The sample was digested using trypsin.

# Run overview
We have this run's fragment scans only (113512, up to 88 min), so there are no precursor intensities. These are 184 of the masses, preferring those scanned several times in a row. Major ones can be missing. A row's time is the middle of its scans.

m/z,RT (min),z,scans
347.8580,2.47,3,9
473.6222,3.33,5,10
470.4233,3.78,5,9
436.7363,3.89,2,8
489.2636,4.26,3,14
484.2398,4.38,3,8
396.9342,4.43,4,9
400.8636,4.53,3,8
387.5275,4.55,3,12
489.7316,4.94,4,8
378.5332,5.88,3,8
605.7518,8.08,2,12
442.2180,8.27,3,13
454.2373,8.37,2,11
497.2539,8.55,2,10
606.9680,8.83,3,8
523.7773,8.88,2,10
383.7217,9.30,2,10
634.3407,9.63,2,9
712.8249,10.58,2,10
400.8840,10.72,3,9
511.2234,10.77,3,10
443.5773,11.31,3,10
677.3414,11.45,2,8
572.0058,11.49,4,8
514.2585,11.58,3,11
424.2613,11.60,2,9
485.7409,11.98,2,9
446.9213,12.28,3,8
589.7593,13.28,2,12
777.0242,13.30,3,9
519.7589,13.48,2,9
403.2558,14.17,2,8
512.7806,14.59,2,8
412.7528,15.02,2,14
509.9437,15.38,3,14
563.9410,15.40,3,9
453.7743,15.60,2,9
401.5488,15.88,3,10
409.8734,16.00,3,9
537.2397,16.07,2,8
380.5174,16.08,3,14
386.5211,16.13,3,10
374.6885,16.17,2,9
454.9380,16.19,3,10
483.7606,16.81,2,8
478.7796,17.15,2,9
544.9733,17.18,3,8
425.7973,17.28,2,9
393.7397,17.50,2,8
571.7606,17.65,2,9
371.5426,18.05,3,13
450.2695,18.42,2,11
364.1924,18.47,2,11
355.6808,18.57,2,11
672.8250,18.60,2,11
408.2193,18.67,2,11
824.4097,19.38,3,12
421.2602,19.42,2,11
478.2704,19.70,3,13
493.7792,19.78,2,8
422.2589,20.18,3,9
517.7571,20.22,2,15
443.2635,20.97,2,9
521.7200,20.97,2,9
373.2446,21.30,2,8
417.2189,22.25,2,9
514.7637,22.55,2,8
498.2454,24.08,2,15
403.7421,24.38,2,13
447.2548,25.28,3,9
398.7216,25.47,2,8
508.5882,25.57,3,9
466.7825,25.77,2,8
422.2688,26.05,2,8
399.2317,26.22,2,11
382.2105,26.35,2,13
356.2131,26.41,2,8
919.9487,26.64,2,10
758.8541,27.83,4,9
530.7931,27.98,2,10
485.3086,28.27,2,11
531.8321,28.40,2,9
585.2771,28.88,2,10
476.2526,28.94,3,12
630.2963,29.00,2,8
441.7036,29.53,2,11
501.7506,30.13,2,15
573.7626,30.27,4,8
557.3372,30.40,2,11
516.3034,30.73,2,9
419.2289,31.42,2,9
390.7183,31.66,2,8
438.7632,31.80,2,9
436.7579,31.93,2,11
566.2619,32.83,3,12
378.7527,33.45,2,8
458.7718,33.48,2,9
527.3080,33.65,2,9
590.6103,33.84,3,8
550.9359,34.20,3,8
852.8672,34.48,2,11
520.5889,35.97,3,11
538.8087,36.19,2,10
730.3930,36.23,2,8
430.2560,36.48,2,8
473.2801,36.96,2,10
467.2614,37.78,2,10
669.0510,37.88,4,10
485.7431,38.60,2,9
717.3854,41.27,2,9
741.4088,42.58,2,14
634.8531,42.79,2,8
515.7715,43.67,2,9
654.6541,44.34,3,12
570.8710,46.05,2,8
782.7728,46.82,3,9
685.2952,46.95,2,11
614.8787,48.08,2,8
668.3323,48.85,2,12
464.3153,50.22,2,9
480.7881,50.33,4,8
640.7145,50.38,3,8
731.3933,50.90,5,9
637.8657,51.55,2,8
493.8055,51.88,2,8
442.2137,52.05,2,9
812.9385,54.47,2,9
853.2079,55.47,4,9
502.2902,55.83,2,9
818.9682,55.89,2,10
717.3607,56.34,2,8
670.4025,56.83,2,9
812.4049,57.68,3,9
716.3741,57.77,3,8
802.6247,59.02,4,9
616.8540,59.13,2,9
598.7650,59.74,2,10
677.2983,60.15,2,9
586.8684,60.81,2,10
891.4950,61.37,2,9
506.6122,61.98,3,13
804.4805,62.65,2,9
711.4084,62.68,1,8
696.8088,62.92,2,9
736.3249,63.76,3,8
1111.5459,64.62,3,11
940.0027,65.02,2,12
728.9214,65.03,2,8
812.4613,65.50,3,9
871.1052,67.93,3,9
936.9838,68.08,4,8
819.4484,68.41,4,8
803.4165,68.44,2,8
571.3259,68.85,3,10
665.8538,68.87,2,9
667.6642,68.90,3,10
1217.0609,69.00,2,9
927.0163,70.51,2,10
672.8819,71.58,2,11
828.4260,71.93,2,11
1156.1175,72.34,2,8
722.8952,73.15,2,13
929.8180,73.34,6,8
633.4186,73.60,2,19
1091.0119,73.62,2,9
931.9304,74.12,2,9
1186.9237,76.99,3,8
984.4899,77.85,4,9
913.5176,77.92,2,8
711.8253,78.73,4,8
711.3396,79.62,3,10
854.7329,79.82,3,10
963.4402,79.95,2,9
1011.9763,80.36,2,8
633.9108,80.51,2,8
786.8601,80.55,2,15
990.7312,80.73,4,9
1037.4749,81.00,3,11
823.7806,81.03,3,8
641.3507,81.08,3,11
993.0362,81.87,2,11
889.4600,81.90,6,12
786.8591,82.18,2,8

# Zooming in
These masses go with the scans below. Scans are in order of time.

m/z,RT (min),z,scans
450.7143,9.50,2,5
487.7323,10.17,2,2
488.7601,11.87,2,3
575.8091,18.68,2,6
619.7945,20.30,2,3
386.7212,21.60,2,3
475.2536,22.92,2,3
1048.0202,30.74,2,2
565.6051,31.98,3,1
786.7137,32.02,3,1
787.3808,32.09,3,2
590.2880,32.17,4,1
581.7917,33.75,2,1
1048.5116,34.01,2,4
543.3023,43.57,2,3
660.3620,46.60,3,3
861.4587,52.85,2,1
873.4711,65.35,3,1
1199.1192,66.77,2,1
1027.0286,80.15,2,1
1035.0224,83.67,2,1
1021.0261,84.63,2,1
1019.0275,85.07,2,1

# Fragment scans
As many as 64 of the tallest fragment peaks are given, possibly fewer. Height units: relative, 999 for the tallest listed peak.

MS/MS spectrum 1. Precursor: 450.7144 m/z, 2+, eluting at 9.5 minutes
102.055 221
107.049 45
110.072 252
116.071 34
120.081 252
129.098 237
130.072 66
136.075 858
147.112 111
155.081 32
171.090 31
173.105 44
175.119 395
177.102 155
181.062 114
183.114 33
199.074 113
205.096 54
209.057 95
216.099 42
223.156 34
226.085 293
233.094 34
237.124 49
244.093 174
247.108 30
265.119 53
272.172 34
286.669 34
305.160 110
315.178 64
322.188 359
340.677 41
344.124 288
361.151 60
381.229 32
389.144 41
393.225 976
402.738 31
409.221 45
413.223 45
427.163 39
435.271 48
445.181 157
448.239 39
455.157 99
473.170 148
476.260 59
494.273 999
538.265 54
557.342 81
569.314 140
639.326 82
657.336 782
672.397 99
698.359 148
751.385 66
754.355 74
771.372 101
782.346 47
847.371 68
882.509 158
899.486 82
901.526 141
Best match: ENYTAFR [99%]
Peak assignments:
102.055 221 a1
107.049 45 unassigned
110.072 252 unassigned
116.071 34 unassigned
120.081 252 imm. F
129.098 237 unassigned
130.072 66 unassigned
136.075 858 imm. Y
147.112 111 unassigned
155.081 32 unassigned
171.090 31 unassigned
173.105 44 unassigned
175.119 395 y1
177.102 155 unassigned
181.062 114 unassigned
183.114 33 unassigned
199.074 113 unassigned
205.096 54 unassigned
209.057 95 unassigned
216.099 42 a2
223.156 34 unassigned
226.085 293 b2-H2O
233.094 34 unassigned
237.124 49 internal YT-CO
244.093 174 b2
247.108 30 internal YT-H2O
265.119 53 internal YT
272.172 34 unassigned
286.669 34 unassigned
305.160 110 y2-NH3
315.178 64 unassigned
322.188 359 y2
340.677 41 unassigned
344.124 288 unassigned
361.151 60 unassigned
381.229 32 unassigned
389.144 41 b3-H2O
393.225 976 y3
402.738 31 unassigned
409.221 45 unassigned
413.223 45 unassigned
427.163 39 unassigned
435.271 48 unassigned
445.181 157 unassigned
448.239 39 unassigned
455.157 99 unassigned
473.170 148 unassigned
476.260 59 y4-H2O
494.273 999 y4
538.265 54 unassigned
557.342 81 unassigned
569.314 140 unassigned
639.326 82 y5-H2O
657.336 782 y5
672.397 99 unassigned
698.359 148 unassigned
751.385 66 unassigned
754.355 74 y6-NH3
771.372 101 y6
782.346 47 unassigned
847.371 68 unassigned
882.509 158 unassigned
899.486 82 unassigned
901.526 141 unassigned

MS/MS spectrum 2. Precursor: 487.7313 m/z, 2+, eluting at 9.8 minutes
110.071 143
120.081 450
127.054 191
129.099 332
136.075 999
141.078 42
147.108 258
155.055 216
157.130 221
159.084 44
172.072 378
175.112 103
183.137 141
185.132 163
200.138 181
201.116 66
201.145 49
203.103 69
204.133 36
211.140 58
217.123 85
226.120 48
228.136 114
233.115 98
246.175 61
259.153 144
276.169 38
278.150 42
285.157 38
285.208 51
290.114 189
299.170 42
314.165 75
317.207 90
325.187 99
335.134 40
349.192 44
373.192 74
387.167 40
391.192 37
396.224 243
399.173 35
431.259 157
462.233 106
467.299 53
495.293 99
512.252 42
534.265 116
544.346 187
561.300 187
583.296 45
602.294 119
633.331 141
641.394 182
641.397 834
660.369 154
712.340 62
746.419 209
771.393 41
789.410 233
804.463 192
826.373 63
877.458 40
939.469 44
Best match: FNEAYAMK with an M+1 precursor [85%]
Peak assignments:
110.071 143 unassigned
120.081 450 imm. F
127.054 191 unassigned
129.099 332 unassigned
136.075 999 imm. Y
141.078 42 unassigned
147.108 258 unassigned
155.055 216 unassigned
157.130 221 unassigned
159.084 44 unassigned
172.072 378 unassigned
175.112 103 unassigned
183.137 141 unassigned
185.132 163 unassigned
200.138 181 unassigned
201.116 66 unassigned
201.145 49 unassigned
203.103 69 unassigned
204.133 36 unassigned
211.140 58 unassigned
217.123 85 unassigned
226.120 48 unassigned
228.136 114 unassigned
233.115 98 unassigned
246.175 61 unassigned
259.153 144 unassigned
276.169 38 unassigned
278.150 42 y2
285.157 38 unassigned
285.208 51 unassigned
290.114 189 unassigned
299.170 42 unassigned
314.165 75 unassigned
317.207 90 unassigned
325.187 99 unassigned
335.134 40 unassigned
349.192 44 y3
373.192 74 unassigned
387.167 40 unassigned
391.192 37 unassigned
396.224 243 unassigned
399.173 35 unassigned
431.259 157 unassigned
462.233 106 unassigned
467.299 53 unassigned
495.293 99 unassigned
512.252 42 y4
534.265 116 unassigned
544.346 187 unassigned
561.300 187 unassigned
583.296 45 y5
602.294 119 unassigned
633.331 141 unassigned
641.394 182 unassigned
641.397 834 unassigned
660.369 154 unassigned
712.340 62 y6
746.419 209 unassigned
771.393 41 unassigned
789.410 233 unassigned
804.463 192 unassigned
826.373 63 y7
877.458 40 unassigned
939.469 44 unassigned

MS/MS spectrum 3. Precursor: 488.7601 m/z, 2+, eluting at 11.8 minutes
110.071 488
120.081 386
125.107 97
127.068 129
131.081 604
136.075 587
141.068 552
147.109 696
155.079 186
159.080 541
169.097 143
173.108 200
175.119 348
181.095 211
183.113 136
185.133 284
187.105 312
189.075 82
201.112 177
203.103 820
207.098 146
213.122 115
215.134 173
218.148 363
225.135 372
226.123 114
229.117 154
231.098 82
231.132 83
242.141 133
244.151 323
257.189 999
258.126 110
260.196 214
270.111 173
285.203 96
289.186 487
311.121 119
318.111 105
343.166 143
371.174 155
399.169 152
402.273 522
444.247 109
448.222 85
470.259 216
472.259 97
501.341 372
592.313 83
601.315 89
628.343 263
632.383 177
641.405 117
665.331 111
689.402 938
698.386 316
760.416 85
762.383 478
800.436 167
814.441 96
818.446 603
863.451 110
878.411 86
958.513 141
Best match: GTEGMVLAAK [99%]
Peak assignments:
110.071 488 unassigned
120.081 386 unassigned
125.107 97 unassigned
127.068 129 unassigned
131.081 604 a2
136.075 587 unassigned
141.068 552 b2-H2O
147.109 696 unassigned
155.079 186 unassigned
159.080 541 unassigned
169.097 143 unassigned
173.108 200 unassigned
175.119 348 unassigned
181.095 211 unassigned
183.113 136 unassigned
185.133 284 unassigned
187.105 312 unassigned
189.075 82 unassigned
201.112 177 unassigned
203.103 820 unassigned
207.098 146 unassigned
213.122 115 unassigned
215.134 173 unassigned
218.148 363 y2
225.135 372 unassigned
226.123 114 unassigned
229.117 154 unassigned
231.098 82 unassigned
231.132 83 unassigned
242.141 133 unassigned
244.151 323 unassigned
257.189 999 unassigned
258.126 110 unassigned
260.196 214 unassigned
270.111 173 b3-H2O
285.203 96 unassigned
289.186 487 y3
311.121 119 unassigned
318.111 105 internal EGM
343.166 143 unassigned
371.174 155 unassigned
399.169 152 unassigned
402.273 522 y4
444.247 109 unassigned
448.222 85 unassigned
470.259 216 unassigned
472.259 97 unassigned
501.341 372 y5
592.313 83 unassigned
601.315 89 unassigned
628.343 263 unassigned
632.383 177 y6
641.405 117 unassigned
665.331 111 unassigned
689.402 938 y7
698.386 316 unassigned
760.416 85 unassigned
762.383 478 unassigned
800.436 167 y8-H2O
814.441 96 unassigned
818.446 603 y8
863.451 110 unassigned
878.411 86 unassigned
958.513 141 unassigned

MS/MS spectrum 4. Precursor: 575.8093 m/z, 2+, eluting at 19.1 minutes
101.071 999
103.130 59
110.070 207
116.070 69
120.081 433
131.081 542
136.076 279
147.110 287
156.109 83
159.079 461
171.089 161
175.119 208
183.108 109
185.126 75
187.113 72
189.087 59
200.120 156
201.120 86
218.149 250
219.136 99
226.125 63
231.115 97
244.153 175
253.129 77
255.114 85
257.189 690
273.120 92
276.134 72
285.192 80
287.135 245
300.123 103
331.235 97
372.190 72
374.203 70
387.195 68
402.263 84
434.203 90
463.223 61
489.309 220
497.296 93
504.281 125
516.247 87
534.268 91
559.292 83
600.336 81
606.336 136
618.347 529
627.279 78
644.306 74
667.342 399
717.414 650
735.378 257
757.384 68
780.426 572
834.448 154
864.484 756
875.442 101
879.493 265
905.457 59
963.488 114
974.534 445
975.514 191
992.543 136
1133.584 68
Best match: SAQFVESAIAK [99%]
Peak assignments:
101.071 999 imm. Q
103.130 59 unassigned
110.070 207 unassigned
116.070 69 unassigned
120.081 433 imm. F
131.081 542 a2
136.076 279 unassigned
147.110 287 unassigned
156.109 83 unassigned
159.079 461 unassigned
171.089 161 unassigned
175.119 208 unassigned
183.108 109 unassigned
185.126 75 unassigned
187.113 72 unassigned
189.087 59 unassigned
200.120 156 unassigned
201.120 86 unassigned
218.149 250 y2
219.136 99 unassigned
226.125 63 unassigned
231.115 97 unassigned
244.153 175 unassigned
253.129 77 unassigned
255.114 85 unassigned
257.189 690 unassigned
273.120 92 unassigned
276.134 72 internal QF
285.192 80 unassigned
287.135 245 b3
300.123 103 unassigned
331.235 97 y3
372.190 72 unassigned
374.203 70 unassigned
387.195 68 unassigned
402.263 84 unassigned
434.203 90 b4
463.223 61 internal FVES
489.309 220 y5
497.296 93 unassigned
504.281 125 unassigned
516.247 87 b5-NH3
534.268 91 unassigned
559.292 83 unassigned
600.336 81 y6-H2O
606.336 136 unassigned
618.347 529 y6
627.279 78 unassigned
644.306 74 b6-H2O
667.342 399 unassigned
717.414 650 y7
735.378 257 unassigned
757.384 68 unassigned
780.426 572 unassigned
834.448 154 unassigned
864.484 756 y8
875.442 101 unassigned
879.493 265 unassigned
905.457 59 unassigned
963.488 114 unassigned
974.534 445 y9-H2O
975.514 191 y9-NH3
992.543 136 y9
1133.584 68 unassigned

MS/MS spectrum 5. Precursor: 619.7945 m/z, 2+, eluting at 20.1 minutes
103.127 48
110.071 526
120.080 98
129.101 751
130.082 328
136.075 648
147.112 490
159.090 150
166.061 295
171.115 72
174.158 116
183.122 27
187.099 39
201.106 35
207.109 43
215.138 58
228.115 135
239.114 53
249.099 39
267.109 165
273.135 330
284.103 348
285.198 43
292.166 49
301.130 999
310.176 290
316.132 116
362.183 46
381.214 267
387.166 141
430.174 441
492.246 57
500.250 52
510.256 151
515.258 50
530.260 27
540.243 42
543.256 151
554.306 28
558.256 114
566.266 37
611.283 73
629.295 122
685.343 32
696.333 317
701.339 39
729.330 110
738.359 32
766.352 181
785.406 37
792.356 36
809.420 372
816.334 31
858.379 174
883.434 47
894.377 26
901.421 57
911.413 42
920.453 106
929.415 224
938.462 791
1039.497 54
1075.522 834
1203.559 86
Best match: YHEIWEAYK [99%]
Peak assignments:
103.127 48 unassigned
110.071 526 imm. H
120.080 98 unassigned
129.101 751 y1-H2O
130.082 328 unassigned
136.075 648 imm. Y
147.112 490 y1
159.090 150 imm. W
166.061 295 unassigned
171.115 72 unassigned
174.158 116 unassigned
183.122 27 unassigned
187.099 39 unassigned
201.106 35 unassigned
207.109 43 unassigned
215.138 58 unassigned
228.115 135 unassigned
239.114 53 internal HE-CO
249.099 39 internal HE-H2O
267.109 165 internal HE
273.135 330 a2
284.103 348 unassigned
285.198 43 unassigned
292.166 49 y2-H2O
301.130 999 b2
310.176 290 y2
316.132 116 internal WE
362.183 46 unassigned
381.214 267 y3
387.166 141 internal WEA
430.174 441 b3
492.246 57 y4-H2O
500.250 52 internal IWEA
510.256 151 y4
515.258 50 a4
530.260 27 unassigned
540.243 42 unassigned
543.256 151 b4
554.306 28 unassigned
558.256 114 internal EIWE
566.266 37 unassigned
611.283 73 prec-NH3++
629.295 122 unassigned
685.343 32 unassigned
696.333 317 y5
701.339 39 a5
729.330 110 b5
738.359 32 unassigned
766.352 181 unassigned
785.406 37 unassigned
792.356 36 unassigned
809.420 372 y6
816.334 31 unassigned
858.379 174 b6
883.434 47 unassigned
894.377 26 unassigned
901.421 57 a7
911.413 42 b7-H2O
920.453 106 y7-H2O
929.415 224 b7
938.462 791 y7
1039.497 54 unassigned
1075.522 834 y8
1203.559 86 unassigned

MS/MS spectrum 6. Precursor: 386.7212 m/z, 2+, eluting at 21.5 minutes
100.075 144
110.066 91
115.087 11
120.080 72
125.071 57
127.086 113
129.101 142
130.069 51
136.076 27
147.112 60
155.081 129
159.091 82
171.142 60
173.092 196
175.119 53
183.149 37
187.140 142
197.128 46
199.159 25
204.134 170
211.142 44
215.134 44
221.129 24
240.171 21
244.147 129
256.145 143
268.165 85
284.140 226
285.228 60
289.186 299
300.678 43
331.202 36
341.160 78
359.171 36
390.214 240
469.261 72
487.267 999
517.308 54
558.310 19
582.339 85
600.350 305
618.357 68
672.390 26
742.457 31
Best match: ATLPWGK [99%]
Peak assignments:
100.075 144 unassigned
110.066 91 unassigned
115.087 11 unassigned
120.080 72 unassigned
125.071 57 unassigned
127.086 113 unassigned
129.101 142 y1-H2O
130.069 51 unassigned
136.076 27 unassigned
147.112 60 y1
155.081 129 b2-H2O
159.091 82 imm. W
171.142 60 unassigned
173.092 196 b2
175.119 53 unassigned
183.149 37 internal LP-CO
187.140 142 unassigned
197.128 46 unassigned
199.159 25 unassigned
204.134 170 y2
211.142 44 internal LP
215.134 44 unassigned
221.129 24 unassigned
240.171 21 unassigned
244.147 129 unassigned
256.145 143 internal PW-CO
268.165 85 b3-H2O
284.140 226 internal PW
285.228 60 unassigned
289.186 299 unassigned
300.678 43 y5++
331.202 36 unassigned
341.160 78 internal PWG
359.171 36 unassigned
390.214 240 y3
469.261 72 unassigned
487.267 999 y4
517.308 54 unassigned
558.310 19 unassigned
582.339 85 unassigned
600.350 305 y5
618.357 68 unassigned
672.390 26 unassigned
742.457 31 unassigned

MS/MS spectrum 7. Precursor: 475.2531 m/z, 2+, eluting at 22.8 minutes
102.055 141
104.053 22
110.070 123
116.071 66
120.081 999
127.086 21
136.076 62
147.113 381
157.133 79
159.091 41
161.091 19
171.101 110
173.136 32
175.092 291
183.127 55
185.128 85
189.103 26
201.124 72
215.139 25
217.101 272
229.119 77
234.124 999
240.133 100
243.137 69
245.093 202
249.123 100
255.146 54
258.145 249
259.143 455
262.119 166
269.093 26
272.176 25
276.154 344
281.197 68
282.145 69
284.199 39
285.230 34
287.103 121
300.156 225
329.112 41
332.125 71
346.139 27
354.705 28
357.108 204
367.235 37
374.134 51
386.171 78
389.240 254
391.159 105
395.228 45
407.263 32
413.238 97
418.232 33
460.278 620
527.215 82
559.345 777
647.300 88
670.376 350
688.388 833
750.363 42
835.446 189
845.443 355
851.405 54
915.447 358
Best match: NFEVALEK [99%]
Peak assignments:
102.055 141 imm. E
104.053 22 unassigned
110.070 123 unassigned
116.071 66 unassigned
120.081 999 imm. F
127.086 21 unassigned
136.076 62 unassigned
147.113 381 y1
157.133 79 internal AL-CO
159.091 41 unassigned
161.091 19 unassigned
171.101 110 unassigned
173.136 32 unassigned
175.092 291 unassigned
183.127 55 unassigned
185.128 85 internal AL
189.103 26 unassigned
201.124 72 internal EV-CO
215.139 25 unassigned
217.101 272 unassigned
229.119 77 internal EV
234.124 999 a2
240.133 100 unassigned
243.137 69 unassigned
245.093 202 b2-NH3
249.123 100 unassigned
255.146 54 unassigned
258.145 249 y2-H2O
259.143 455 unassigned
262.119 166 b2
269.093 26 unassigned
272.176 25 unassigned
276.154 344 y2
281.197 68 unassigned
282.145 69 internal EVA-H2O
284.199 39 internal VAL
285.230 34 unassigned
287.103 121 unassigned
300.156 225 internal EVA
329.112 41 unassigned
332.125 71 unassigned
346.139 27 unassigned
354.705 28 unassigned
357.108 204 unassigned
367.235 37 unassigned
374.134 51 b3-NH3
386.171 78 unassigned
389.240 254 y3
391.159 105 b3
395.228 45 unassigned
407.263 32 unassigned
413.238 97 internal EVAL
418.232 33 y7++
460.278 620 y4
527.215 82 unassigned
559.345 777 y5
647.300 88 unassigned
670.376 350 y6-H2O
688.388 833 y6
750.363 42 unassigned
835.446 189 y7
845.443 355 unassigned
851.405 54 unassigned
915.447 358 unassigned

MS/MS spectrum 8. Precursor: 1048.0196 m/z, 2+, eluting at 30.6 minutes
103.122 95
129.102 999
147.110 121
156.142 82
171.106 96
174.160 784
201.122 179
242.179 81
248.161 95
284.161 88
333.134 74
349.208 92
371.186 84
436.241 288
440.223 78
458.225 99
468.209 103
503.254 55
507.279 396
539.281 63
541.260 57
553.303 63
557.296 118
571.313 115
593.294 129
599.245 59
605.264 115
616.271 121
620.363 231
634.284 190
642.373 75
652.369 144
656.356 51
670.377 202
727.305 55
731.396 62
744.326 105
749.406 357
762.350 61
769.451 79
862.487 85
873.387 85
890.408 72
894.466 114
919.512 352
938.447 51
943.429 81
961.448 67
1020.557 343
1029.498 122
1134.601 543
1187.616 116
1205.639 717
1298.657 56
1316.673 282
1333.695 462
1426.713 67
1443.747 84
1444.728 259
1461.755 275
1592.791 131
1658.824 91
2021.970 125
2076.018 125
Best match: SLTSNMQQANTGIEIASTTK [99%]
Peak assignments:
103.122 95 unassigned
129.102 999 y1-H2O
147.110 121 unassigned
156.142 82 unassigned
171.106 96 unassigned
174.160 784 unassigned
201.122 179 b2
242.179 81 unassigned
248.161 95 y2
284.161 88 b3-H2O
333.134 74 unassigned
349.208 92 y3
371.186 84 unassigned
436.241 288 y4
440.223 78 unassigned
458.225 99 unassigned
468.209 103 unassigned
503.254 55 unassigned
507.279 396 y5
539.281 63 unassigned
541.260 57 unassigned
553.303 63 unassigned
557.296 118 unassigned
571.313 115 unassigned
593.294 129 unassigned
599.245 59 unassigned
605.264 115 unassigned
616.271 121 b6-H2O
620.363 231 y6
634.284 190 b6
642.373 75 unassigned
652.369 144 unassigned
656.356 51 unassigned
670.377 202 unassigned
727.305 55 unassigned
731.396 62 y7-H2O
744.326 105 unassigned
749.406 357 y7
762.350 61 b7
769.451 79 unassigned
862.487 85 y8
873.387 85 b8-NH3
890.408 72 b8
894.466 114 unassigned
919.512 352 y9
938.447 51 unassigned
943.429 81 b9-H2O
961.448 67 b9
1020.557 343 y10
1029.498 122 unassigned
1134.601 543 y11
1187.616 116 y12-H2O
1205.639 717 y12
1298.657 56 unassigned
1316.673 282 y13-NH3
1333.695 462 y13
1426.713 67 unassigned
1443.747 84 y14-H2O
1444.728 259 y14-NH3
1461.755 275 y14
1592.791 131 y15
1658.824 91 unassigned
2021.970 125 unassigned
2076.018 125 unassigned

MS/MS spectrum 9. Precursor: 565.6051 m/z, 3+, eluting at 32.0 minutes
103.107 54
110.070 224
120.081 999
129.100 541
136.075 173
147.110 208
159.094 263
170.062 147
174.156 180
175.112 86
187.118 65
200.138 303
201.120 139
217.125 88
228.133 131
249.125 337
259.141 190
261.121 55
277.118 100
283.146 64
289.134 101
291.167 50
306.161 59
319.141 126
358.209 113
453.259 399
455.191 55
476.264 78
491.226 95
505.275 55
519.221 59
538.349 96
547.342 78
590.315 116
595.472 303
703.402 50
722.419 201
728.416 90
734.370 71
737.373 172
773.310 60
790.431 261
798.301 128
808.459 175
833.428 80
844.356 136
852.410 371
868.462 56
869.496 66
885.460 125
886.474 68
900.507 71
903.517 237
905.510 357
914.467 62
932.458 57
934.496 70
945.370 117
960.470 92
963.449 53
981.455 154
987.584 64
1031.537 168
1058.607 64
Best match: AGAHTDYGALAMLM[+15.9949]QK with an M+1 precursor [20%] / AGAHTDYGALAM[+15.9949]LMQK with an M+1 precursor [15%]
Localization is not certain.
Peak assignments, assuming the first:
103.107 54 unassigned
110.070 224 imm. H
120.081 999 unassigned
129.100 541 y1-H2O
136.075 173 imm. Y
147.110 208 y1
159.094 263 unassigned
170.062 147 unassigned
174.156 180 unassigned
175.112 86 unassigned
187.118 65 unassigned
200.138 303 unassigned
201.120 139 unassigned
217.125 88 unassigned
228.133 131 unassigned
249.125 337 unassigned
259.141 190 unassigned
261.121 55 unassigned
277.118 100 b6++
283.146 64 unassigned
289.134 101 unassigned
291.167 50 unassigned
306.161 59 unassigned
319.141 126 b4-H2O
358.209 113 unassigned
453.259 399 unassigned
455.191 55 unassigned
476.264 78 unassigned
491.226 95 unassigned
505.275 55 unassigned
519.221 59 unassigned
538.349 96 unassigned
547.342 78 unassigned
590.315 116 unassigned
595.472 303 unassigned
703.402 50 unassigned
722.419 201 unassigned
728.416 90 unassigned
734.370 71 unassigned
737.373 172 y6
773.310 60 b8
790.431 261 unassigned
798.301 128 unassigned
808.459 175 unassigned
833.428 80 y7-NH3
844.356 136 b9
852.410 371 unassigned
868.462 56 unassigned
869.496 66 unassigned
885.460 125 unassigned
886.474 68 unassigned
900.507 71 unassigned
903.517 237 unassigned
905.510 357 unassigned
914.467 62 unassigned
932.458 57 unassigned
934.496 70 unassigned
945.370 117 unassigned
960.470 92 unassigned
963.449 53 unassigned
981.455 154 unassigned
987.584 64 unassigned
1031.537 168 unassigned
1058.607 64 unassigned

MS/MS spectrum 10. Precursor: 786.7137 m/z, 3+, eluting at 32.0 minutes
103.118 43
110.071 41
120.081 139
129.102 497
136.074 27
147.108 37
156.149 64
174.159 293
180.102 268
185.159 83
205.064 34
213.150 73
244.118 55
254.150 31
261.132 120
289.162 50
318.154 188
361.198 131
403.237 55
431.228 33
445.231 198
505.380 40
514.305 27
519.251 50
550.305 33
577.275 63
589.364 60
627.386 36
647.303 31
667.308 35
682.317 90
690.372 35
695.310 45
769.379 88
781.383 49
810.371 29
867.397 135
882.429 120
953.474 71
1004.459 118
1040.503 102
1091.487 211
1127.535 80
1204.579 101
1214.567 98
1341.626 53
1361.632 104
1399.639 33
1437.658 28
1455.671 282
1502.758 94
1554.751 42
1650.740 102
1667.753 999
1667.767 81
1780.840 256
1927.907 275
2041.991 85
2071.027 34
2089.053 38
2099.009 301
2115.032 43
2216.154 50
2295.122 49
Best match: LM[+15.9949]GLFLPDGGHLSHGYQTENR [99%]
Peak assignments:
103.118 43 unassigned
110.071 41 imm. H
120.081 139 imm. F
129.102 497 unassigned
136.074 27 imm. Y
147.108 37 unassigned
156.149 64 unassigned
174.159 293 unassigned
180.102 268 unassigned
185.159 83 unassigned
205.064 34 internal M[+15.9949]G
213.150 73 unassigned
244.118 55 unassigned
254.150 31 b3-CH4SO
261.132 120 b2
289.162 50 y2
318.154 188 b3
361.198 131 unassigned
403.237 55 a4
431.228 33 b4
445.231 198 unassigned
505.380 40 unassigned
514.305 27 b5-CH4SO
519.251 50 y4
550.305 33 unassigned
577.275 63 internal PDGGHL
589.364 60 unassigned
627.386 36 b6-CH4SO
647.303 31 y5
667.308 35 unassigned
682.317 90 unassigned
690.372 35 unassigned
695.310 45 unassigned
769.379 88 unassigned
781.383 49 unassigned
810.371 29 y6
867.397 135 y7
882.429 120 unassigned
953.474 71 unassigned
1004.459 118 y8
1040.503 102 y19-H2O++
1091.487 211 y9
1127.535 80 unassigned
1204.579 101 y10
1214.567 98 unassigned
1341.626 53 y11
1361.632 104 unassigned
1399.639 33 unassigned
1437.658 28 y13-H2O
1455.671 282 y13
1502.758 94 unassigned
1554.751 42 unassigned
1650.740 102 y15-NH3
1667.753 999 y15
1667.767 81 unassigned
1780.840 256 y16
1927.907 275 y17
2041.991 85 unassigned
2071.027 34 unassigned
2089.053 38 unassigned
2099.009 301 unassigned
2115.032 43 unassigned
2216.154 50 unassigned
2295.122 49 unassigned

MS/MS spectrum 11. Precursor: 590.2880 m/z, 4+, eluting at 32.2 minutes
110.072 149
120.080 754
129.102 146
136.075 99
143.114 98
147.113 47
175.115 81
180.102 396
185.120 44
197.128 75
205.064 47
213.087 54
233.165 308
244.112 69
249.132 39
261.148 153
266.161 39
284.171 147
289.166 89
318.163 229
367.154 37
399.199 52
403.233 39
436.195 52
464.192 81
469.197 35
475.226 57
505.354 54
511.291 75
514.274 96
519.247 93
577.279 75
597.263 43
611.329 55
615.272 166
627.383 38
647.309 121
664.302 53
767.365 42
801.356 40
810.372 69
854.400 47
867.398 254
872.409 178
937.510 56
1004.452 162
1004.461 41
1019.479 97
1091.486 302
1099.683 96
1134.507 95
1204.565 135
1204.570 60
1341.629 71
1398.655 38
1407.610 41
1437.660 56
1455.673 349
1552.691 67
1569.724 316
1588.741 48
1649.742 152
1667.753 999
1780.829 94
The same neutral mass as scan 10, in a different charge state and at about the same time. The peaks in common include scan 10's y7, y8, y9, y10, y11, y13, y15 and y16.
Best match: LM[+15.9949]GLFLPDGGHLSHGYQTENR [99%]
Peak assignments:
110.072 149 imm. H
120.080 754 imm. F
129.102 146 unassigned
136.075 99 imm. Y
143.114 98 unassigned
147.113 47 unassigned
175.115 81 unassigned
180.102 396 unassigned
185.120 44 unassigned
197.128 75 b2-CH4SO
205.064 47 internal M[+15.9949]G
213.087 54 internal PD
233.165 308 unassigned
244.112 69 unassigned
249.132 39 unassigned
261.148 153 unassigned
266.161 39 unassigned
284.171 147 unassigned
289.166 89 y2
318.163 229 unassigned
367.154 37 unassigned
399.199 52 unassigned
403.233 39 unassigned
436.195 52 unassigned
464.192 81 internal PDGGH
469.197 35 unassigned
475.226 57 unassigned
505.354 54 unassigned
511.291 75 unassigned
514.274 96 unassigned
519.247 93 y4
577.279 75 unassigned
597.263 43 unassigned
611.329 55 unassigned
615.272 166 unassigned
627.383 38 b6-CH4SO
647.309 121 y5
664.302 53 unassigned
767.365 42 unassigned
801.356 40 unassigned
810.372 69 y6
854.400 47 unassigned
867.398 254 y7
872.409 178 unassigned
937.510 56 unassigned
1004.452 162 y8
1004.461 41 unassigned
1019.479 97 unassigned
1091.486 302 y9
1099.683 96 unassigned
1134.507 95 unassigned
1204.565 135 unassigned
1204.570 60 y10
1341.629 71 y11
1398.655 38 y12
1407.610 41 unassigned
1437.660 56 y13-H2O
1455.673 349 y13
1552.691 67 y14-H2O
1569.724 316 unassigned
1588.741 48 unassigned
1649.742 152 y15-H2O
1667.753 999 y15
1780.829 94 y16

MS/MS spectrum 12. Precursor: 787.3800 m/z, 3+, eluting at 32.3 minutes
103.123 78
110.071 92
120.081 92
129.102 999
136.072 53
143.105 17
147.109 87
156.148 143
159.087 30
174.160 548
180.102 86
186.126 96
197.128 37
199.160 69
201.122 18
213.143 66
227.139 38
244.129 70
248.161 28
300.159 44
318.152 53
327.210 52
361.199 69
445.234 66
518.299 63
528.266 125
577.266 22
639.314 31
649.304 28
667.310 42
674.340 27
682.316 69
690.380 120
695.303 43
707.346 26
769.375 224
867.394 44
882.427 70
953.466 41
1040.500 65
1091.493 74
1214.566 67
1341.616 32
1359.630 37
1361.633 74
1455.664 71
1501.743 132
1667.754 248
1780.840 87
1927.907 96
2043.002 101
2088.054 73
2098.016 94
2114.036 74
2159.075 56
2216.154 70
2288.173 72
Best match: LM[+15.9949]GLFLPDGGHLSHGYQTENR with an M+2 precursor [75%]
Peak assignments:
103.123 78 unassigned
110.071 92 imm. H
120.081 92 imm. F
129.102 999 unassigned
136.072 53 unassigned
143.105 17 unassigned
147.109 87 unassigned
156.148 143 unassigned
159.087 30 unassigned
174.160 548 unassigned
180.102 86 unassigned
186.126 96 unassigned
197.128 37 b2-CH4SO
199.160 69 unassigned
201.122 18 unassigned
213.143 66 unassigned
227.139 38 unassigned
244.129 70 unassigned
248.161 28 unassigned
300.159 44 unassigned
318.152 53 b3
327.210 52 unassigned
361.199 69 unassigned
445.234 66 unassigned
518.299 63 unassigned
528.266 125 unassigned
577.266 22 unassigned
639.314 31 unassigned
649.304 28 unassigned
667.310 42 unassigned
674.340 27 unassigned
682.316 69 unassigned
690.380 120 unassigned
695.303 43 unassigned
707.346 26 unassigned
769.375 224 unassigned
867.394 44 y7
882.427 70 unassigned
953.466 41 unassigned
1040.500 65 y19-H2O++
1091.493 74 y9
1214.566 67 unassigned
1341.616 32 y11
1359.630 37 unassigned
1361.633 74 unassigned
1455.664 71 y13
1501.743 132 unassigned
1667.754 248 y15
1780.840 87 y16
1927.907 96 y17
2043.002 101 unassigned
2088.054 73 unassigned
2098.016 94 y19
2114.036 74 unassigned
2159.075 56 unassigned
2216.154 70 unassigned
2288.173 72 unassigned

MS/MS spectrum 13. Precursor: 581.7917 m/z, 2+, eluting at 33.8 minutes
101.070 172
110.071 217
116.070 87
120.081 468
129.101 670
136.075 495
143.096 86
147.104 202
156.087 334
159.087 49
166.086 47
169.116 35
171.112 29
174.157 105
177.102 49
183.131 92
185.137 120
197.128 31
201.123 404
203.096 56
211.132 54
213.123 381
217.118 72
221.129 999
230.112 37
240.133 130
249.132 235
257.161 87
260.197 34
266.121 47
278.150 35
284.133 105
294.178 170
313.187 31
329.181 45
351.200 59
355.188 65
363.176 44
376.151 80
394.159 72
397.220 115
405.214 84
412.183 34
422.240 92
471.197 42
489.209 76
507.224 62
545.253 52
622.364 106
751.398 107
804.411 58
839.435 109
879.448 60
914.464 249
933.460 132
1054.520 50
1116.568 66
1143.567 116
Best match: TFYETVQKF [99%]
Peak assignments:
101.070 172 imm. Q
110.071 217 unassigned
116.070 87 unassigned
120.081 468 imm. F
129.101 670 unassigned
136.075 495 imm. Y
143.096 86 unassigned
147.104 202 unassigned
156.087 334 unassigned
159.087 49 unassigned
166.086 47 y1
169.116 35 unassigned
171.112 29 unassigned
174.157 105 unassigned
177.102 49 unassigned
183.131 92 unassigned
185.137 120 unassigned
197.128 31 unassigned
201.123 404 unassigned
203.096 56 unassigned
211.132 54 unassigned
213.123 381 unassigned
217.118 72 unassigned
221.129 999 a2
230.112 37 unassigned
240.133 130 unassigned
249.132 235 unassigned
257.161 87 unassigned
260.197 34 unassigned
266.121 47 unassigned
278.150 35 unassigned
284.133 105 unassigned
294.178 170 y2
313.187 31 unassigned
329.181 45 internal TVQ
351.200 59 unassigned
355.188 65 unassigned
363.176 44 unassigned
376.151 80 internal YET-H2O
394.159 72 internal YET
397.220 115 unassigned
405.214 84 y3-NH3
412.183 34 b3
422.240 92 y3
471.197 42 unassigned
489.209 76 unassigned
507.224 62 unassigned
545.253 52 unassigned
622.364 106 y5
751.398 107 y6
804.411 58 unassigned
839.435 109 unassigned
879.448 60 unassigned
914.464 249 y7
933.460 132 unassigned
1054.520 50 unassigned
1116.568 66 unassigned
1143.567 116 unassigned

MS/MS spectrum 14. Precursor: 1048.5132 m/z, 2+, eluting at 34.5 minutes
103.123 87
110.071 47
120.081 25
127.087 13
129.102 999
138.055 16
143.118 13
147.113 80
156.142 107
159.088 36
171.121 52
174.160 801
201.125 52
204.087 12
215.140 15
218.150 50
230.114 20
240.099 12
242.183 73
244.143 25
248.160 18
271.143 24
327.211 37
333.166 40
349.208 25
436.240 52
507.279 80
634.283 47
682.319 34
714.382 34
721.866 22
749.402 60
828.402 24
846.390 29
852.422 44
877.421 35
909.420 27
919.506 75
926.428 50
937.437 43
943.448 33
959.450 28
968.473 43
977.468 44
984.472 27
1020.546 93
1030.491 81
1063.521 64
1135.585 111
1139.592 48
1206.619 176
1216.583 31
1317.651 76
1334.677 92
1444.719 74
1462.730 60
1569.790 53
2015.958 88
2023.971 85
Relative to scan 8, this peptide measures about 0.99 Da heavier. Recurring here: scan 8's b6, y2, y3, y4, y5, y7, y9 and y10. Shifted by that mass: scan 8's y11 to 1135.59, y12 to 1206.62, y13 to 1334.68, y14 to 1462.73.
Best match: SLTSNMQQAN[+0.9840]TGIEIASTTK [99%]
Peak assignments:
103.123 87 unassigned
110.071 47 unassigned
120.081 25 unassigned
127.087 13 unassigned
129.102 999 y1-H2O
138.055 16 unassigned
143.118 13 unassigned
147.113 80 y1
156.142 107 unassigned
159.088 36 unassigned
171.121 52 unassigned
174.160 801 unassigned
201.125 52 b2
204.087 12 unassigned
215.140 15 unassigned
218.150 50 unassigned
230.114 20 unassigned
240.099 12 unassigned
242.183 73 unassigned
244.143 25 unassigned
248.160 18 y2
271.143 24 unassigned
327.211 37 unassigned
333.166 40 unassigned
349.208 25 y3
436.240 52 y4
507.279 80 y5
634.283 47 b6
682.319 34 unassigned
714.382 34 unassigned
721.866 22 unassigned
749.402 60 y7
828.402 24 unassigned
846.390 29 unassigned
852.422 44 unassigned
877.421 35 unassigned
909.420 27 unassigned
919.506 75 y9
926.428 50 unassigned
937.437 43 unassigned
943.448 33 unassigned
959.450 28 unassigned
968.473 43 unassigned
977.468 44 unassigned
984.472 27 unassigned
1020.546 93 y10
1030.491 81 unassigned
1063.521 64 unassigned
1135.585 111 y11
1139.592 48 unassigned
1206.619 176 y12
1216.583 31 unassigned
1317.651 76 y13-NH3
1334.677 92 y13
1444.719 74 y14-H2O
1462.730 60 y14
1569.790 53 unassigned
2015.958 88 unassigned
2023.971 85 unassigned

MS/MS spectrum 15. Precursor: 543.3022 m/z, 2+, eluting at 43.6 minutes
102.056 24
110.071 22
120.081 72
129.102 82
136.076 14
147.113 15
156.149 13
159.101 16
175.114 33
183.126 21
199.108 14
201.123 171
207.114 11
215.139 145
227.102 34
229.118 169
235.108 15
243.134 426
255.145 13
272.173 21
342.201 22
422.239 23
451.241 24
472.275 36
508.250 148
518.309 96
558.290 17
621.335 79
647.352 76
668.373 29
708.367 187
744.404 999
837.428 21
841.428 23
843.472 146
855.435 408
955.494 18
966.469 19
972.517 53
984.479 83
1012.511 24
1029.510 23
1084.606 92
Best match: no confident match

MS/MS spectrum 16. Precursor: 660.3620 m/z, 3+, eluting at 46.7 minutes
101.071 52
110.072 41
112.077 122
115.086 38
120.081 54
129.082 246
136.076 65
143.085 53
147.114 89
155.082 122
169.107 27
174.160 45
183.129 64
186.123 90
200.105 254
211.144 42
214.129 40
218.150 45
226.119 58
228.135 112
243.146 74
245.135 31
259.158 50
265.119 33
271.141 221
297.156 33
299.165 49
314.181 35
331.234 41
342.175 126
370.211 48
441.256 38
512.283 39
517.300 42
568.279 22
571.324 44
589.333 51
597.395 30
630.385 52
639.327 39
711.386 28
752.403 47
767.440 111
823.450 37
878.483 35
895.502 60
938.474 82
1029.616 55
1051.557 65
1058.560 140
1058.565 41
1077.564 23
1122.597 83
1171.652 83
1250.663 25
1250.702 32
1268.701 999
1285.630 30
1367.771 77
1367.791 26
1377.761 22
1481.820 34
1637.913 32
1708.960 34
Best match: AGAAAK[+27.9949]NVPLYQHLADLAK [90%]
Peak assignments:
101.071 52 a2
110.072 41 imm. H
112.077 122 unassigned
115.086 38 unassigned
120.081 54 unassigned
129.082 246 unassigned
136.076 65 imm. Y
143.085 53 unassigned
147.114 89 y1
155.082 122 unassigned
169.107 27 unassigned
174.160 45 unassigned
183.129 64 unassigned
186.123 90 unassigned
200.105 254 b3
211.144 42 internal PL
214.129 40 unassigned
218.150 45 y2
226.119 58 unassigned
228.135 112 internal AK[+27.9949]
243.146 74 a4
245.135 31 unassigned
259.158 50 unassigned
265.119 33 unassigned
271.141 221 b4
297.156 33 unassigned
299.165 49 unassigned
314.181 35 a5
331.234 41 y3
342.175 126 b5
370.211 48 internal K[+27.9949]NV
441.256 38 unassigned
512.283 39 unassigned
517.300 42 y5
568.279 22 unassigned
571.324 44 unassigned
589.333 51 unassigned
597.395 30 unassigned
630.385 52 y6
639.327 39 internal PLYQH
711.386 28 b8
752.403 47 unassigned
767.440 111 y7
823.450 37 unassigned
878.483 35 y8-NH3
895.502 60 y8
938.474 82 unassigned
1029.616 55 unassigned
1051.557 65 unassigned
1058.560 140 unassigned
1058.565 41 y9
1077.564 23 unassigned
1122.597 83 unassigned
1171.652 83 y10
1250.663 25 unassigned
1250.702 32 y11-H2O
1268.701 999 y11
1285.630 30 unassigned
1367.771 77 y12
1367.791 26 unassigned
1377.761 22 unassigned
1481.820 34 y13
1637.913 32 y14
1708.960 34 y15

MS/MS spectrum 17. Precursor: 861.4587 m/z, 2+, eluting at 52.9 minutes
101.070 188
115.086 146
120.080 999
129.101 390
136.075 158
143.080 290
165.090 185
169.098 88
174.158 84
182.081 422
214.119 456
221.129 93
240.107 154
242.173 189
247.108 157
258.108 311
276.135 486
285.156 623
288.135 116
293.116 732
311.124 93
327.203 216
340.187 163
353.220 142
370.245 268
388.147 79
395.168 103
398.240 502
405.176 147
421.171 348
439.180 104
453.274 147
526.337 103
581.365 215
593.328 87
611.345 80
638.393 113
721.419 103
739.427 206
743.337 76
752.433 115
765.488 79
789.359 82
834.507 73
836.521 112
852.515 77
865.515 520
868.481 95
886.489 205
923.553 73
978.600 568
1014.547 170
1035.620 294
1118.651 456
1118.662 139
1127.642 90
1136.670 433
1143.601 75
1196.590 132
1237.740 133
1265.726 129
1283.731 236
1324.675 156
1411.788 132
Best match: AAAALKPELLGTFQEY [99%]
Peak assignments:
101.070 188 imm. Q
115.086 146 a2
120.080 999 imm. F
129.101 390 unassigned
136.075 158 imm. Y
143.080 290 b2
165.090 185 unassigned
169.098 88 unassigned
174.158 84 unassigned
182.081 422 y1
214.119 456 b3
221.129 93 unassigned
240.107 154 unassigned
242.173 189 unassigned
247.108 157 unassigned
258.108 311 internal QE
276.135 486 internal FQ
285.156 623 b4
288.135 116 unassigned
293.116 732 y2-H2O
311.124 93 y2
327.203 216 internal AAAL
340.187 163 internal PEL
353.220 142 unassigned
370.245 268 a5
388.147 79 unassigned
395.168 103 unassigned
398.240 502 b5
405.176 147 internal FQE
421.171 348 y3-H2O
439.180 104 y3
453.274 147 internal PELL
526.337 103 b6
581.365 215 unassigned
593.328 87 unassigned
611.345 80 internal PELLGT
638.393 113 unassigned
721.419 103 unassigned
739.427 206 unassigned
743.337 76 unassigned
752.433 115 b8
765.488 79 unassigned
789.359 82 unassigned
834.507 73 unassigned
836.521 112 unassigned
852.515 77 unassigned
865.515 520 b9
868.481 95 unassigned
886.489 205 unassigned
923.553 73 unassigned
978.600 568 b10
1014.547 170 unassigned
1035.620 294 b11
1118.651 456 unassigned
1118.662 139 b12-H2O
1127.642 90 unassigned
1136.670 433 b12
1143.601 75 unassigned
1196.590 132 y10
1237.740 133 unassigned
1265.726 129 b13-H2O
1283.731 236 b13
1324.675 156 y11
1411.788 132 b14

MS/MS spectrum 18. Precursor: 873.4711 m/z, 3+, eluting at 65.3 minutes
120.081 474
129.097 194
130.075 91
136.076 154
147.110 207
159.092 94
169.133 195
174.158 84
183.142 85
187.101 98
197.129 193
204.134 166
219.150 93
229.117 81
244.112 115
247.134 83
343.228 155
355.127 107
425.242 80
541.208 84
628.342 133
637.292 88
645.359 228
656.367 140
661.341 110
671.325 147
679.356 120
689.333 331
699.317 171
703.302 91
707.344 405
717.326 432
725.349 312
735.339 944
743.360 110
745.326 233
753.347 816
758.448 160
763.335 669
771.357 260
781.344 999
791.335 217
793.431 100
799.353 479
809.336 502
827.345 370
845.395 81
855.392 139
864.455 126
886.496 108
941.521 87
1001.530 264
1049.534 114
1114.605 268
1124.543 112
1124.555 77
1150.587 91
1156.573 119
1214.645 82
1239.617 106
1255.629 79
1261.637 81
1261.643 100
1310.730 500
Best match: FVQGTLIDGSSSLPVIDQLSNTPVK with an M+3 precursor [90%]
Peak assignments:
120.081 474 imm. F
129.097 194 unassigned
130.075 91 unassigned
136.076 154 unassigned
147.110 207 unassigned
159.092 94 unassigned
169.133 195 unassigned
174.158 84 unassigned
183.142 85 unassigned
187.101 98 unassigned
197.129 193 unassigned
204.134 166 unassigned
219.150 93 a2
229.117 81 unassigned
244.112 115 unassigned
247.134 83 unassigned
343.228 155 y3
355.127 107 unassigned
425.242 80 unassigned
541.208 84 unassigned
628.342 133 b6-H2O
637.292 88 unassigned
645.359 228 y6
656.367 140 unassigned
661.341 110 unassigned
671.325 147 unassigned
679.356 120 unassigned
689.333 331 unassigned
699.317 171 unassigned
703.302 91 unassigned
707.344 405 unassigned
717.326 432 unassigned
725.349 312 unassigned
735.339 944 unassigned
743.360 110 unassigned
745.326 233 unassigned
753.347 816 unassigned
758.448 160 y7
763.335 669 unassigned
771.357 260 unassigned
781.344 999 unassigned
791.335 217 unassigned
793.431 100 unassigned
799.353 479 unassigned
809.336 502 unassigned
827.345 370 unassigned
845.395 81 unassigned
855.392 139 unassigned
864.455 126 unassigned
886.496 108 y8
941.521 87 unassigned
1001.530 264 y9
1049.534 114 unassigned
1114.605 268 y10
1124.543 112 unassigned
1124.555 77 unassigned
1150.587 91 unassigned
1156.573 119 unassigned
1214.645 82 unassigned
1239.617 106 unassigned
1255.629 79 unassigned
1261.637 81 unassigned
1261.643 100 unassigned
1310.730 500 y12

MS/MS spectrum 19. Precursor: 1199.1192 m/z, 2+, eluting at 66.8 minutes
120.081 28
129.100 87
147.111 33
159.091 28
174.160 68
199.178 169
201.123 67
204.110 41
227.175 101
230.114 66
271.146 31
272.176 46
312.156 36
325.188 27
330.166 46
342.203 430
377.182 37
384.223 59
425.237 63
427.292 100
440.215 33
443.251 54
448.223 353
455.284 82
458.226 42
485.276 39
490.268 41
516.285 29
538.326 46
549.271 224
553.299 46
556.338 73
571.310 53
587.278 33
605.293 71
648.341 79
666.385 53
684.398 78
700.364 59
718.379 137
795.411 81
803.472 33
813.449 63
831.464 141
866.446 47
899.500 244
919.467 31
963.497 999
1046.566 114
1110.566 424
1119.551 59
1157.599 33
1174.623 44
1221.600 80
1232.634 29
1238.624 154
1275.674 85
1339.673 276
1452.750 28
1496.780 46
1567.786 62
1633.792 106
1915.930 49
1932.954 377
Best match: VPLEVQEADEAKLQQTEAELR with an M+1 precursor [30%]
Peak assignments:
120.081 28 unassigned
129.100 87 unassigned
147.111 33 unassigned
159.091 28 unassigned
174.160 68 unassigned
199.178 169 unassigned
201.123 67 unassigned
204.110 41 unassigned
227.175 101 unassigned
230.114 66 unassigned
271.146 31 unassigned
272.176 46 unassigned
312.156 36 unassigned
325.188 27 unassigned
330.166 46 unassigned
342.203 430 internal LEV
377.182 37 unassigned
384.223 59 unassigned
425.237 63 unassigned
427.292 100 unassigned
440.215 33 unassigned
443.251 54 unassigned
448.223 353 unassigned
455.284 82 unassigned
458.226 42 unassigned
485.276 39 unassigned
490.268 41 unassigned
516.285 29 unassigned
538.326 46 b5
549.271 224 unassigned
553.299 46 unassigned
556.338 73 unassigned
571.310 53 unassigned
587.278 33 unassigned
605.293 71 unassigned
648.341 79 unassigned
666.385 53 b6
684.398 78 unassigned
700.364 59 y6-H2O
718.379 137 y6
795.411 81 b7
803.472 33 unassigned
813.449 63 unassigned
831.464 141 unassigned
866.446 47 b8
899.500 244 unassigned
919.467 31 unassigned
963.497 999 b9-H2O
1046.566 114 unassigned
1110.566 424 unassigned
1119.551 59 unassigned
1157.599 33 unassigned
1174.623 44 unassigned
1221.600 80 unassigned
1232.634 29 unassigned
1238.624 154 unassigned
1275.674 85 unassigned
1339.673 276 unassigned
1452.750 28 unassigned
1496.780 46 unassigned
1567.786 62 unassigned
1633.792 106 unassigned
1915.930 49 unassigned
1932.954 377 unassigned

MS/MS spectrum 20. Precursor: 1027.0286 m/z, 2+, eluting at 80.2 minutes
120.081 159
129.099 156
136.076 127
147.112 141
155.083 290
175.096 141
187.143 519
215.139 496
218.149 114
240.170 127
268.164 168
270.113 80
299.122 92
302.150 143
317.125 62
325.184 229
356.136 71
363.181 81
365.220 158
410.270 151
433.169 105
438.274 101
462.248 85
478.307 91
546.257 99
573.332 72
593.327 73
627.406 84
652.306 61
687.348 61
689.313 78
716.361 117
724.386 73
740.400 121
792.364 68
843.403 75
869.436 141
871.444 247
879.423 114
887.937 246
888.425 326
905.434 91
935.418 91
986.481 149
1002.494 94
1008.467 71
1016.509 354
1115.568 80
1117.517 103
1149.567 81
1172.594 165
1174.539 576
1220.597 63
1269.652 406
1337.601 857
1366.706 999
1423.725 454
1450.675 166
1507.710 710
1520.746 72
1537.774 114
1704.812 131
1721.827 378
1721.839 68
Best match: TIVW[+15.9949]NGPPGVFEFDIFAK [75%]
Peak assignments:
120.081 159 imm. F
129.099 156 unassigned
136.076 127 unassigned
147.112 141 y1
155.083 290 internal GP
175.096 141 unassigned
187.143 519 a2
215.139 496 b2
218.149 114 y2
240.170 127 unassigned
268.164 168 unassigned
270.113 80 unassigned
299.122 92 unassigned
302.150 143 internal VW[+15.9949]
317.125 62 internal W[+15.9949]N
325.184 229 unassigned
356.136 71 unassigned
363.181 81 unassigned
365.220 158 y3
410.270 151 unassigned
433.169 105 unassigned
438.274 101 unassigned
462.248 85 unassigned
478.307 91 y4
546.257 99 unassigned
573.332 72 unassigned
593.327 73 y5
627.406 84 unassigned
652.306 61 unassigned
687.348 61 b6
689.313 78 unassigned
716.361 117 unassigned
724.386 73 unassigned
740.400 121 y6
792.364 68 unassigned
843.403 75 unassigned
869.436 141 y7
871.444 247 unassigned
879.423 114 unassigned
887.937 246 unassigned
888.425 326 unassigned
905.434 91 unassigned
935.418 91 unassigned
986.481 149 unassigned
1002.494 94 unassigned
1008.467 71 unassigned
1016.509 354 y8
1115.568 80 y9
1117.517 103 unassigned
1149.567 81 unassigned
1172.594 165 y10
1174.539 576 unassigned
1220.597 63 unassigned
1269.652 406 y11
1337.601 857 unassigned
1366.706 999 y12
1423.725 454 y13
1450.675 166 unassigned
1507.710 710 unassigned
1520.746 72 y14-NH3
1537.774 114 y14
1704.812 131 unassigned
1721.827 378 y15-H2O
1721.839 68 unassigned

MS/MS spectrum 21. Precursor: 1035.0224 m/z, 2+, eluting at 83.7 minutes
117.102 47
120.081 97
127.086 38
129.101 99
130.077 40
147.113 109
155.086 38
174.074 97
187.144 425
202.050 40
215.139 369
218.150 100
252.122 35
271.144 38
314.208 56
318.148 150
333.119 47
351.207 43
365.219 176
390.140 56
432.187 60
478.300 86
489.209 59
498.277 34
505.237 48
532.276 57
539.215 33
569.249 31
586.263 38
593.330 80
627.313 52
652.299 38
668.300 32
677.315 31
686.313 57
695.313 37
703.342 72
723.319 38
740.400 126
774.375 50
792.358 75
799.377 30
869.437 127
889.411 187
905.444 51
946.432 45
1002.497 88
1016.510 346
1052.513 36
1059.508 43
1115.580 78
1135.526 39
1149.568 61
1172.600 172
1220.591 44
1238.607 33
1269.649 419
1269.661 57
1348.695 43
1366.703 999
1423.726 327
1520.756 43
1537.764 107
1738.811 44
Best match: TIVW[+31.9898]NGPPGVFEFDIFAK [90%]
Peak assignments:
117.102 47 unassigned
120.081 97 imm. F
127.086 38 unassigned
129.101 99 y1-H2O
130.077 40 unassigned
147.113 109 y1
155.086 38 unassigned
174.074 97 unassigned
187.144 425 a2
202.050 40 unassigned
215.139 369 b2
218.150 100 y2
252.122 35 unassigned
271.144 38 unassigned
314.208 56 b3
318.148 150 unassigned
333.119 47 internal W[+31.9898]N
351.207 43 unassigned
365.219 176 y3
390.140 56 internal W[+31.9898]NG
432.187 60 internal VW[+31.9898]N
478.300 86 y4
489.209 59 internal VW[+31.9898]NG
498.277 34 unassigned
505.237 48 unassigned
532.276 57 b4
539.215 33 internal FEFD
569.249 31 unassigned
586.263 38 unassigned
593.330 80 y5
627.313 52 internal PPGVFE
652.299 38 unassigned
668.300 32 unassigned
677.315 31 unassigned
686.313 57 b6-NH3
695.313 37 unassigned
703.342 72 b6
723.319 38 unassigned
740.400 126 y6
774.375 50 unassigned
792.358 75 unassigned
799.377 30 unassigned
869.437 127 y7
889.411 187 unassigned
905.444 51 unassigned
946.432 45 unassigned
1002.497 88 unassigned
1016.510 346 y8
1052.513 36 unassigned
1059.508 43 unassigned
1115.580 78 y9
1135.526 39 unassigned
1149.568 61 unassigned
1172.600 172 y10
1220.591 44 unassigned
1238.607 33 unassigned
1269.649 419 y11
1269.661 57 unassigned
1348.695 43 y12-H2O
1366.703 999 y12
1423.726 327 y13
1520.756 43 y14-NH3
1537.764 107 y14
1738.811 44 y15-NH3

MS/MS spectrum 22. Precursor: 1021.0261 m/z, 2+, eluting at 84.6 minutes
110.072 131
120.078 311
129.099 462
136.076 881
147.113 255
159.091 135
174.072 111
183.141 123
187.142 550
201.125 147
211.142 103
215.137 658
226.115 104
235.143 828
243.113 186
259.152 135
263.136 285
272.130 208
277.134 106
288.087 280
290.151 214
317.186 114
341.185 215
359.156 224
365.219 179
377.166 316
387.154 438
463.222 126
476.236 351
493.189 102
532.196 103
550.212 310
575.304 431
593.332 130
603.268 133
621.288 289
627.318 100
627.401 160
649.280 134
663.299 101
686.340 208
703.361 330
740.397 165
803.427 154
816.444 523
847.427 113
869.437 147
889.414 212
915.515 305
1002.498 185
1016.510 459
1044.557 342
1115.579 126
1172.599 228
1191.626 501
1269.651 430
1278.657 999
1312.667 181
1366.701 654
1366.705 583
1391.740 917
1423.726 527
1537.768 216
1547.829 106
Against scan 21, the neutral mass is about 27.99 Da lighter. Shared peaks include that scan's y5, y6, y8, y9, y11, y12, y13 and y14.
Best match: TIVW[+3.9949]NGPPGVFEFDIFAK [85%]
Peak assignments:
110.072 131 unassigned
120.078 311 imm. F
129.099 462 unassigned
136.076 881 unassigned
147.113 255 y1
159.091 135 imm. W
174.072 111 unassigned
183.141 123 unassigned
187.142 550 a2
201.125 147 y2-NH3
211.142 103 unassigned
215.137 658 b2
226.115 104 unassigned
235.143 828 unassigned
243.113 186 unassigned
259.152 135 unassigned
263.136 285 unassigned
272.130 208 unassigned
277.134 106 unassigned
288.087 280 unassigned
290.151 214 unassigned
317.186 114 unassigned
341.185 215 unassigned
359.156 224 unassigned
365.219 179 y3
377.166 316 unassigned
387.154 438 unassigned
463.222 126 unassigned
476.236 351 unassigned
493.189 102 unassigned
532.196 103 unassigned
550.212 310 unassigned
575.304 431 unassigned
593.332 130 y5
603.268 133 unassigned
621.288 289 unassigned
627.318 100 unassigned
627.401 160 unassigned
649.280 134 unassigned
663.299 101 unassigned
686.340 208 unassigned
703.361 330 y13-H2O++
740.397 165 y6
803.427 154 unassigned
816.444 523 unassigned
847.427 113 unassigned
869.437 147 unassigned
889.414 212 unassigned
915.515 305 unassigned
1002.498 185 unassigned
1016.510 459 y8
1044.557 342 unassigned
1115.579 126 y9
1172.599 228 b11
1191.626 501 unassigned
1269.651 430 y11
1278.657 999 unassigned
1312.667 181 unassigned
1366.701 654 unassigned
1366.705 583 y12
1391.740 917 unassigned
1423.726 527 y13
1537.768 216 y14
1547.829 106 unassigned

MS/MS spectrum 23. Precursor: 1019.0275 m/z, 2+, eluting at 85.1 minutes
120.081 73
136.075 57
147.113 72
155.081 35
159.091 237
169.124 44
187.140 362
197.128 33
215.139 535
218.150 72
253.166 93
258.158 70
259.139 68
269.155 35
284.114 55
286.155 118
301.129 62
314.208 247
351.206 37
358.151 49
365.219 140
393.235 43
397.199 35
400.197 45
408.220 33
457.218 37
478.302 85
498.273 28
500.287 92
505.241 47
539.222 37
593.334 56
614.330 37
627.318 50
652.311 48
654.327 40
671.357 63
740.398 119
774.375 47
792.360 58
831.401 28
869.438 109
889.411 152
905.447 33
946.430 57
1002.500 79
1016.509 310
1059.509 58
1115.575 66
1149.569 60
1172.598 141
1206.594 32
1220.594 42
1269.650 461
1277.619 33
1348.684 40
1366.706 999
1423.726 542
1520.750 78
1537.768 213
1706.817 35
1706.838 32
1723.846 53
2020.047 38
Against scan 22, the neutral mass is about 4.00 Da lighter. The peaks in common include that scan's y5, y6, y8, y9, y11, y12, y13 and y14.
Best match: TIVWNGPPGVFEFDIFAK [99%]
Peak assignments:
120.081 73 imm. F
136.075 57 unassigned
147.113 72 y1
155.081 35 internal GP
159.091 237 imm. W
169.124 44 unassigned
187.140 362 unassigned
197.128 33 b2-H2O
215.139 535 b2
218.150 72 y2
253.166 93 unassigned
258.158 70 internal VW-CO
259.139 68 unassigned
269.155 35 unassigned
284.114 55 unassigned
286.155 118 internal VW
301.129 62 internal WN
314.208 247 b3
351.206 37 unassigned
358.151 49 internal WNG
365.219 140 y3
393.235 43 unassigned
397.199 35 unassigned
400.197 45 internal VWN
408.220 33 unassigned
457.218 37 internal VWNG
478.302 85 y4
498.273 28 internal PPGVF
500.287 92 b4
505.241 47 unassigned
539.222 37 unassigned
593.334 56 y5
614.330 37 b5
627.318 50 internal PPGVFE
652.311 48 unassigned
654.327 40 b6-NH3
671.357 63 b6
740.398 119 y6
774.375 47 unassigned
792.360 58 unassigned
831.401 28 unassigned
869.438 109 y7
889.411 152 unassigned
905.447 33 b9-NH3
946.430 57 unassigned
1002.500 79 unassigned
1016.509 310 y8
1059.509 58 unassigned
1115.575 66 y9
1149.569 60 unassigned
1172.598 141 y10
1206.594 32 unassigned
1220.594 42 unassigned
1269.650 461 y11
1277.619 33 unassigned
1348.684 40 y12-H2O
1366.706 999 y12
1423.726 542 y13
1520.750 78 y14-NH3
1537.768 213 y14
1706.817 35 y15-NH3
1706.838 32 unassigned
1723.846 53 y15
2020.047 38 unassigned

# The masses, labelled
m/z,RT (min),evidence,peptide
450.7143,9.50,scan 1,ENYTAFR
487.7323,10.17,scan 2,FNEAYAMK with an M+1 precursor
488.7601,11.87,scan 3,GTEGMVLAAK
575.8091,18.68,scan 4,SAQFVESAIAK
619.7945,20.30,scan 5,YHEIWEAYK
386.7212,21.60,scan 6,ATLPWGK
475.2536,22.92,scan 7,NFEVALEK
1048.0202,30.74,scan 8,SLTSNMQQANTGIEIASTTK
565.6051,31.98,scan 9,AGAHTDYGALAMLM[+15.9949]QK with an M+1 precursor (only a guess)
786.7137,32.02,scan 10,LM[+15.9949]GLFLPDGGHLSHGYQTENR
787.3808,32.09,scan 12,LM[+15.9949]GLFLPDGGHLSHGYQTENR with an M+2 precursor (uncertain)
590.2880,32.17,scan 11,LM[+15.9949]GLFLPDGGHLSHGYQTENR
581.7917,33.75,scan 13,TFYETVQKF
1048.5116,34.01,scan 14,SLTSNMQQAN[+0.9840]TGIEIASTTK
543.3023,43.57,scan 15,unassigned
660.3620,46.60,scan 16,AGAAAK[+27.9949]NVPLYQHLADLAK
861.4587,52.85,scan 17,AAAALKPELLGTFQEY
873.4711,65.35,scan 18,FVQGTLIDGSSSLPVIDQLSNTPVK with an M+3 precursor
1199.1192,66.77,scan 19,VPLEVQEADEAKLQQTEAELR with an M+1 precursor (only a guess)
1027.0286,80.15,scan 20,TIVW[+15.9949]NGPPGVFEFDIFAK (uncertain)
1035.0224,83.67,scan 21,TIVW[+31.9898]NGPPGVFEFDIFAK
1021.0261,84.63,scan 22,TIVW[+3.9949]NGPPGVFEFDIFAK
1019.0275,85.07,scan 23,TIVWNGPPGVFEFDIFAK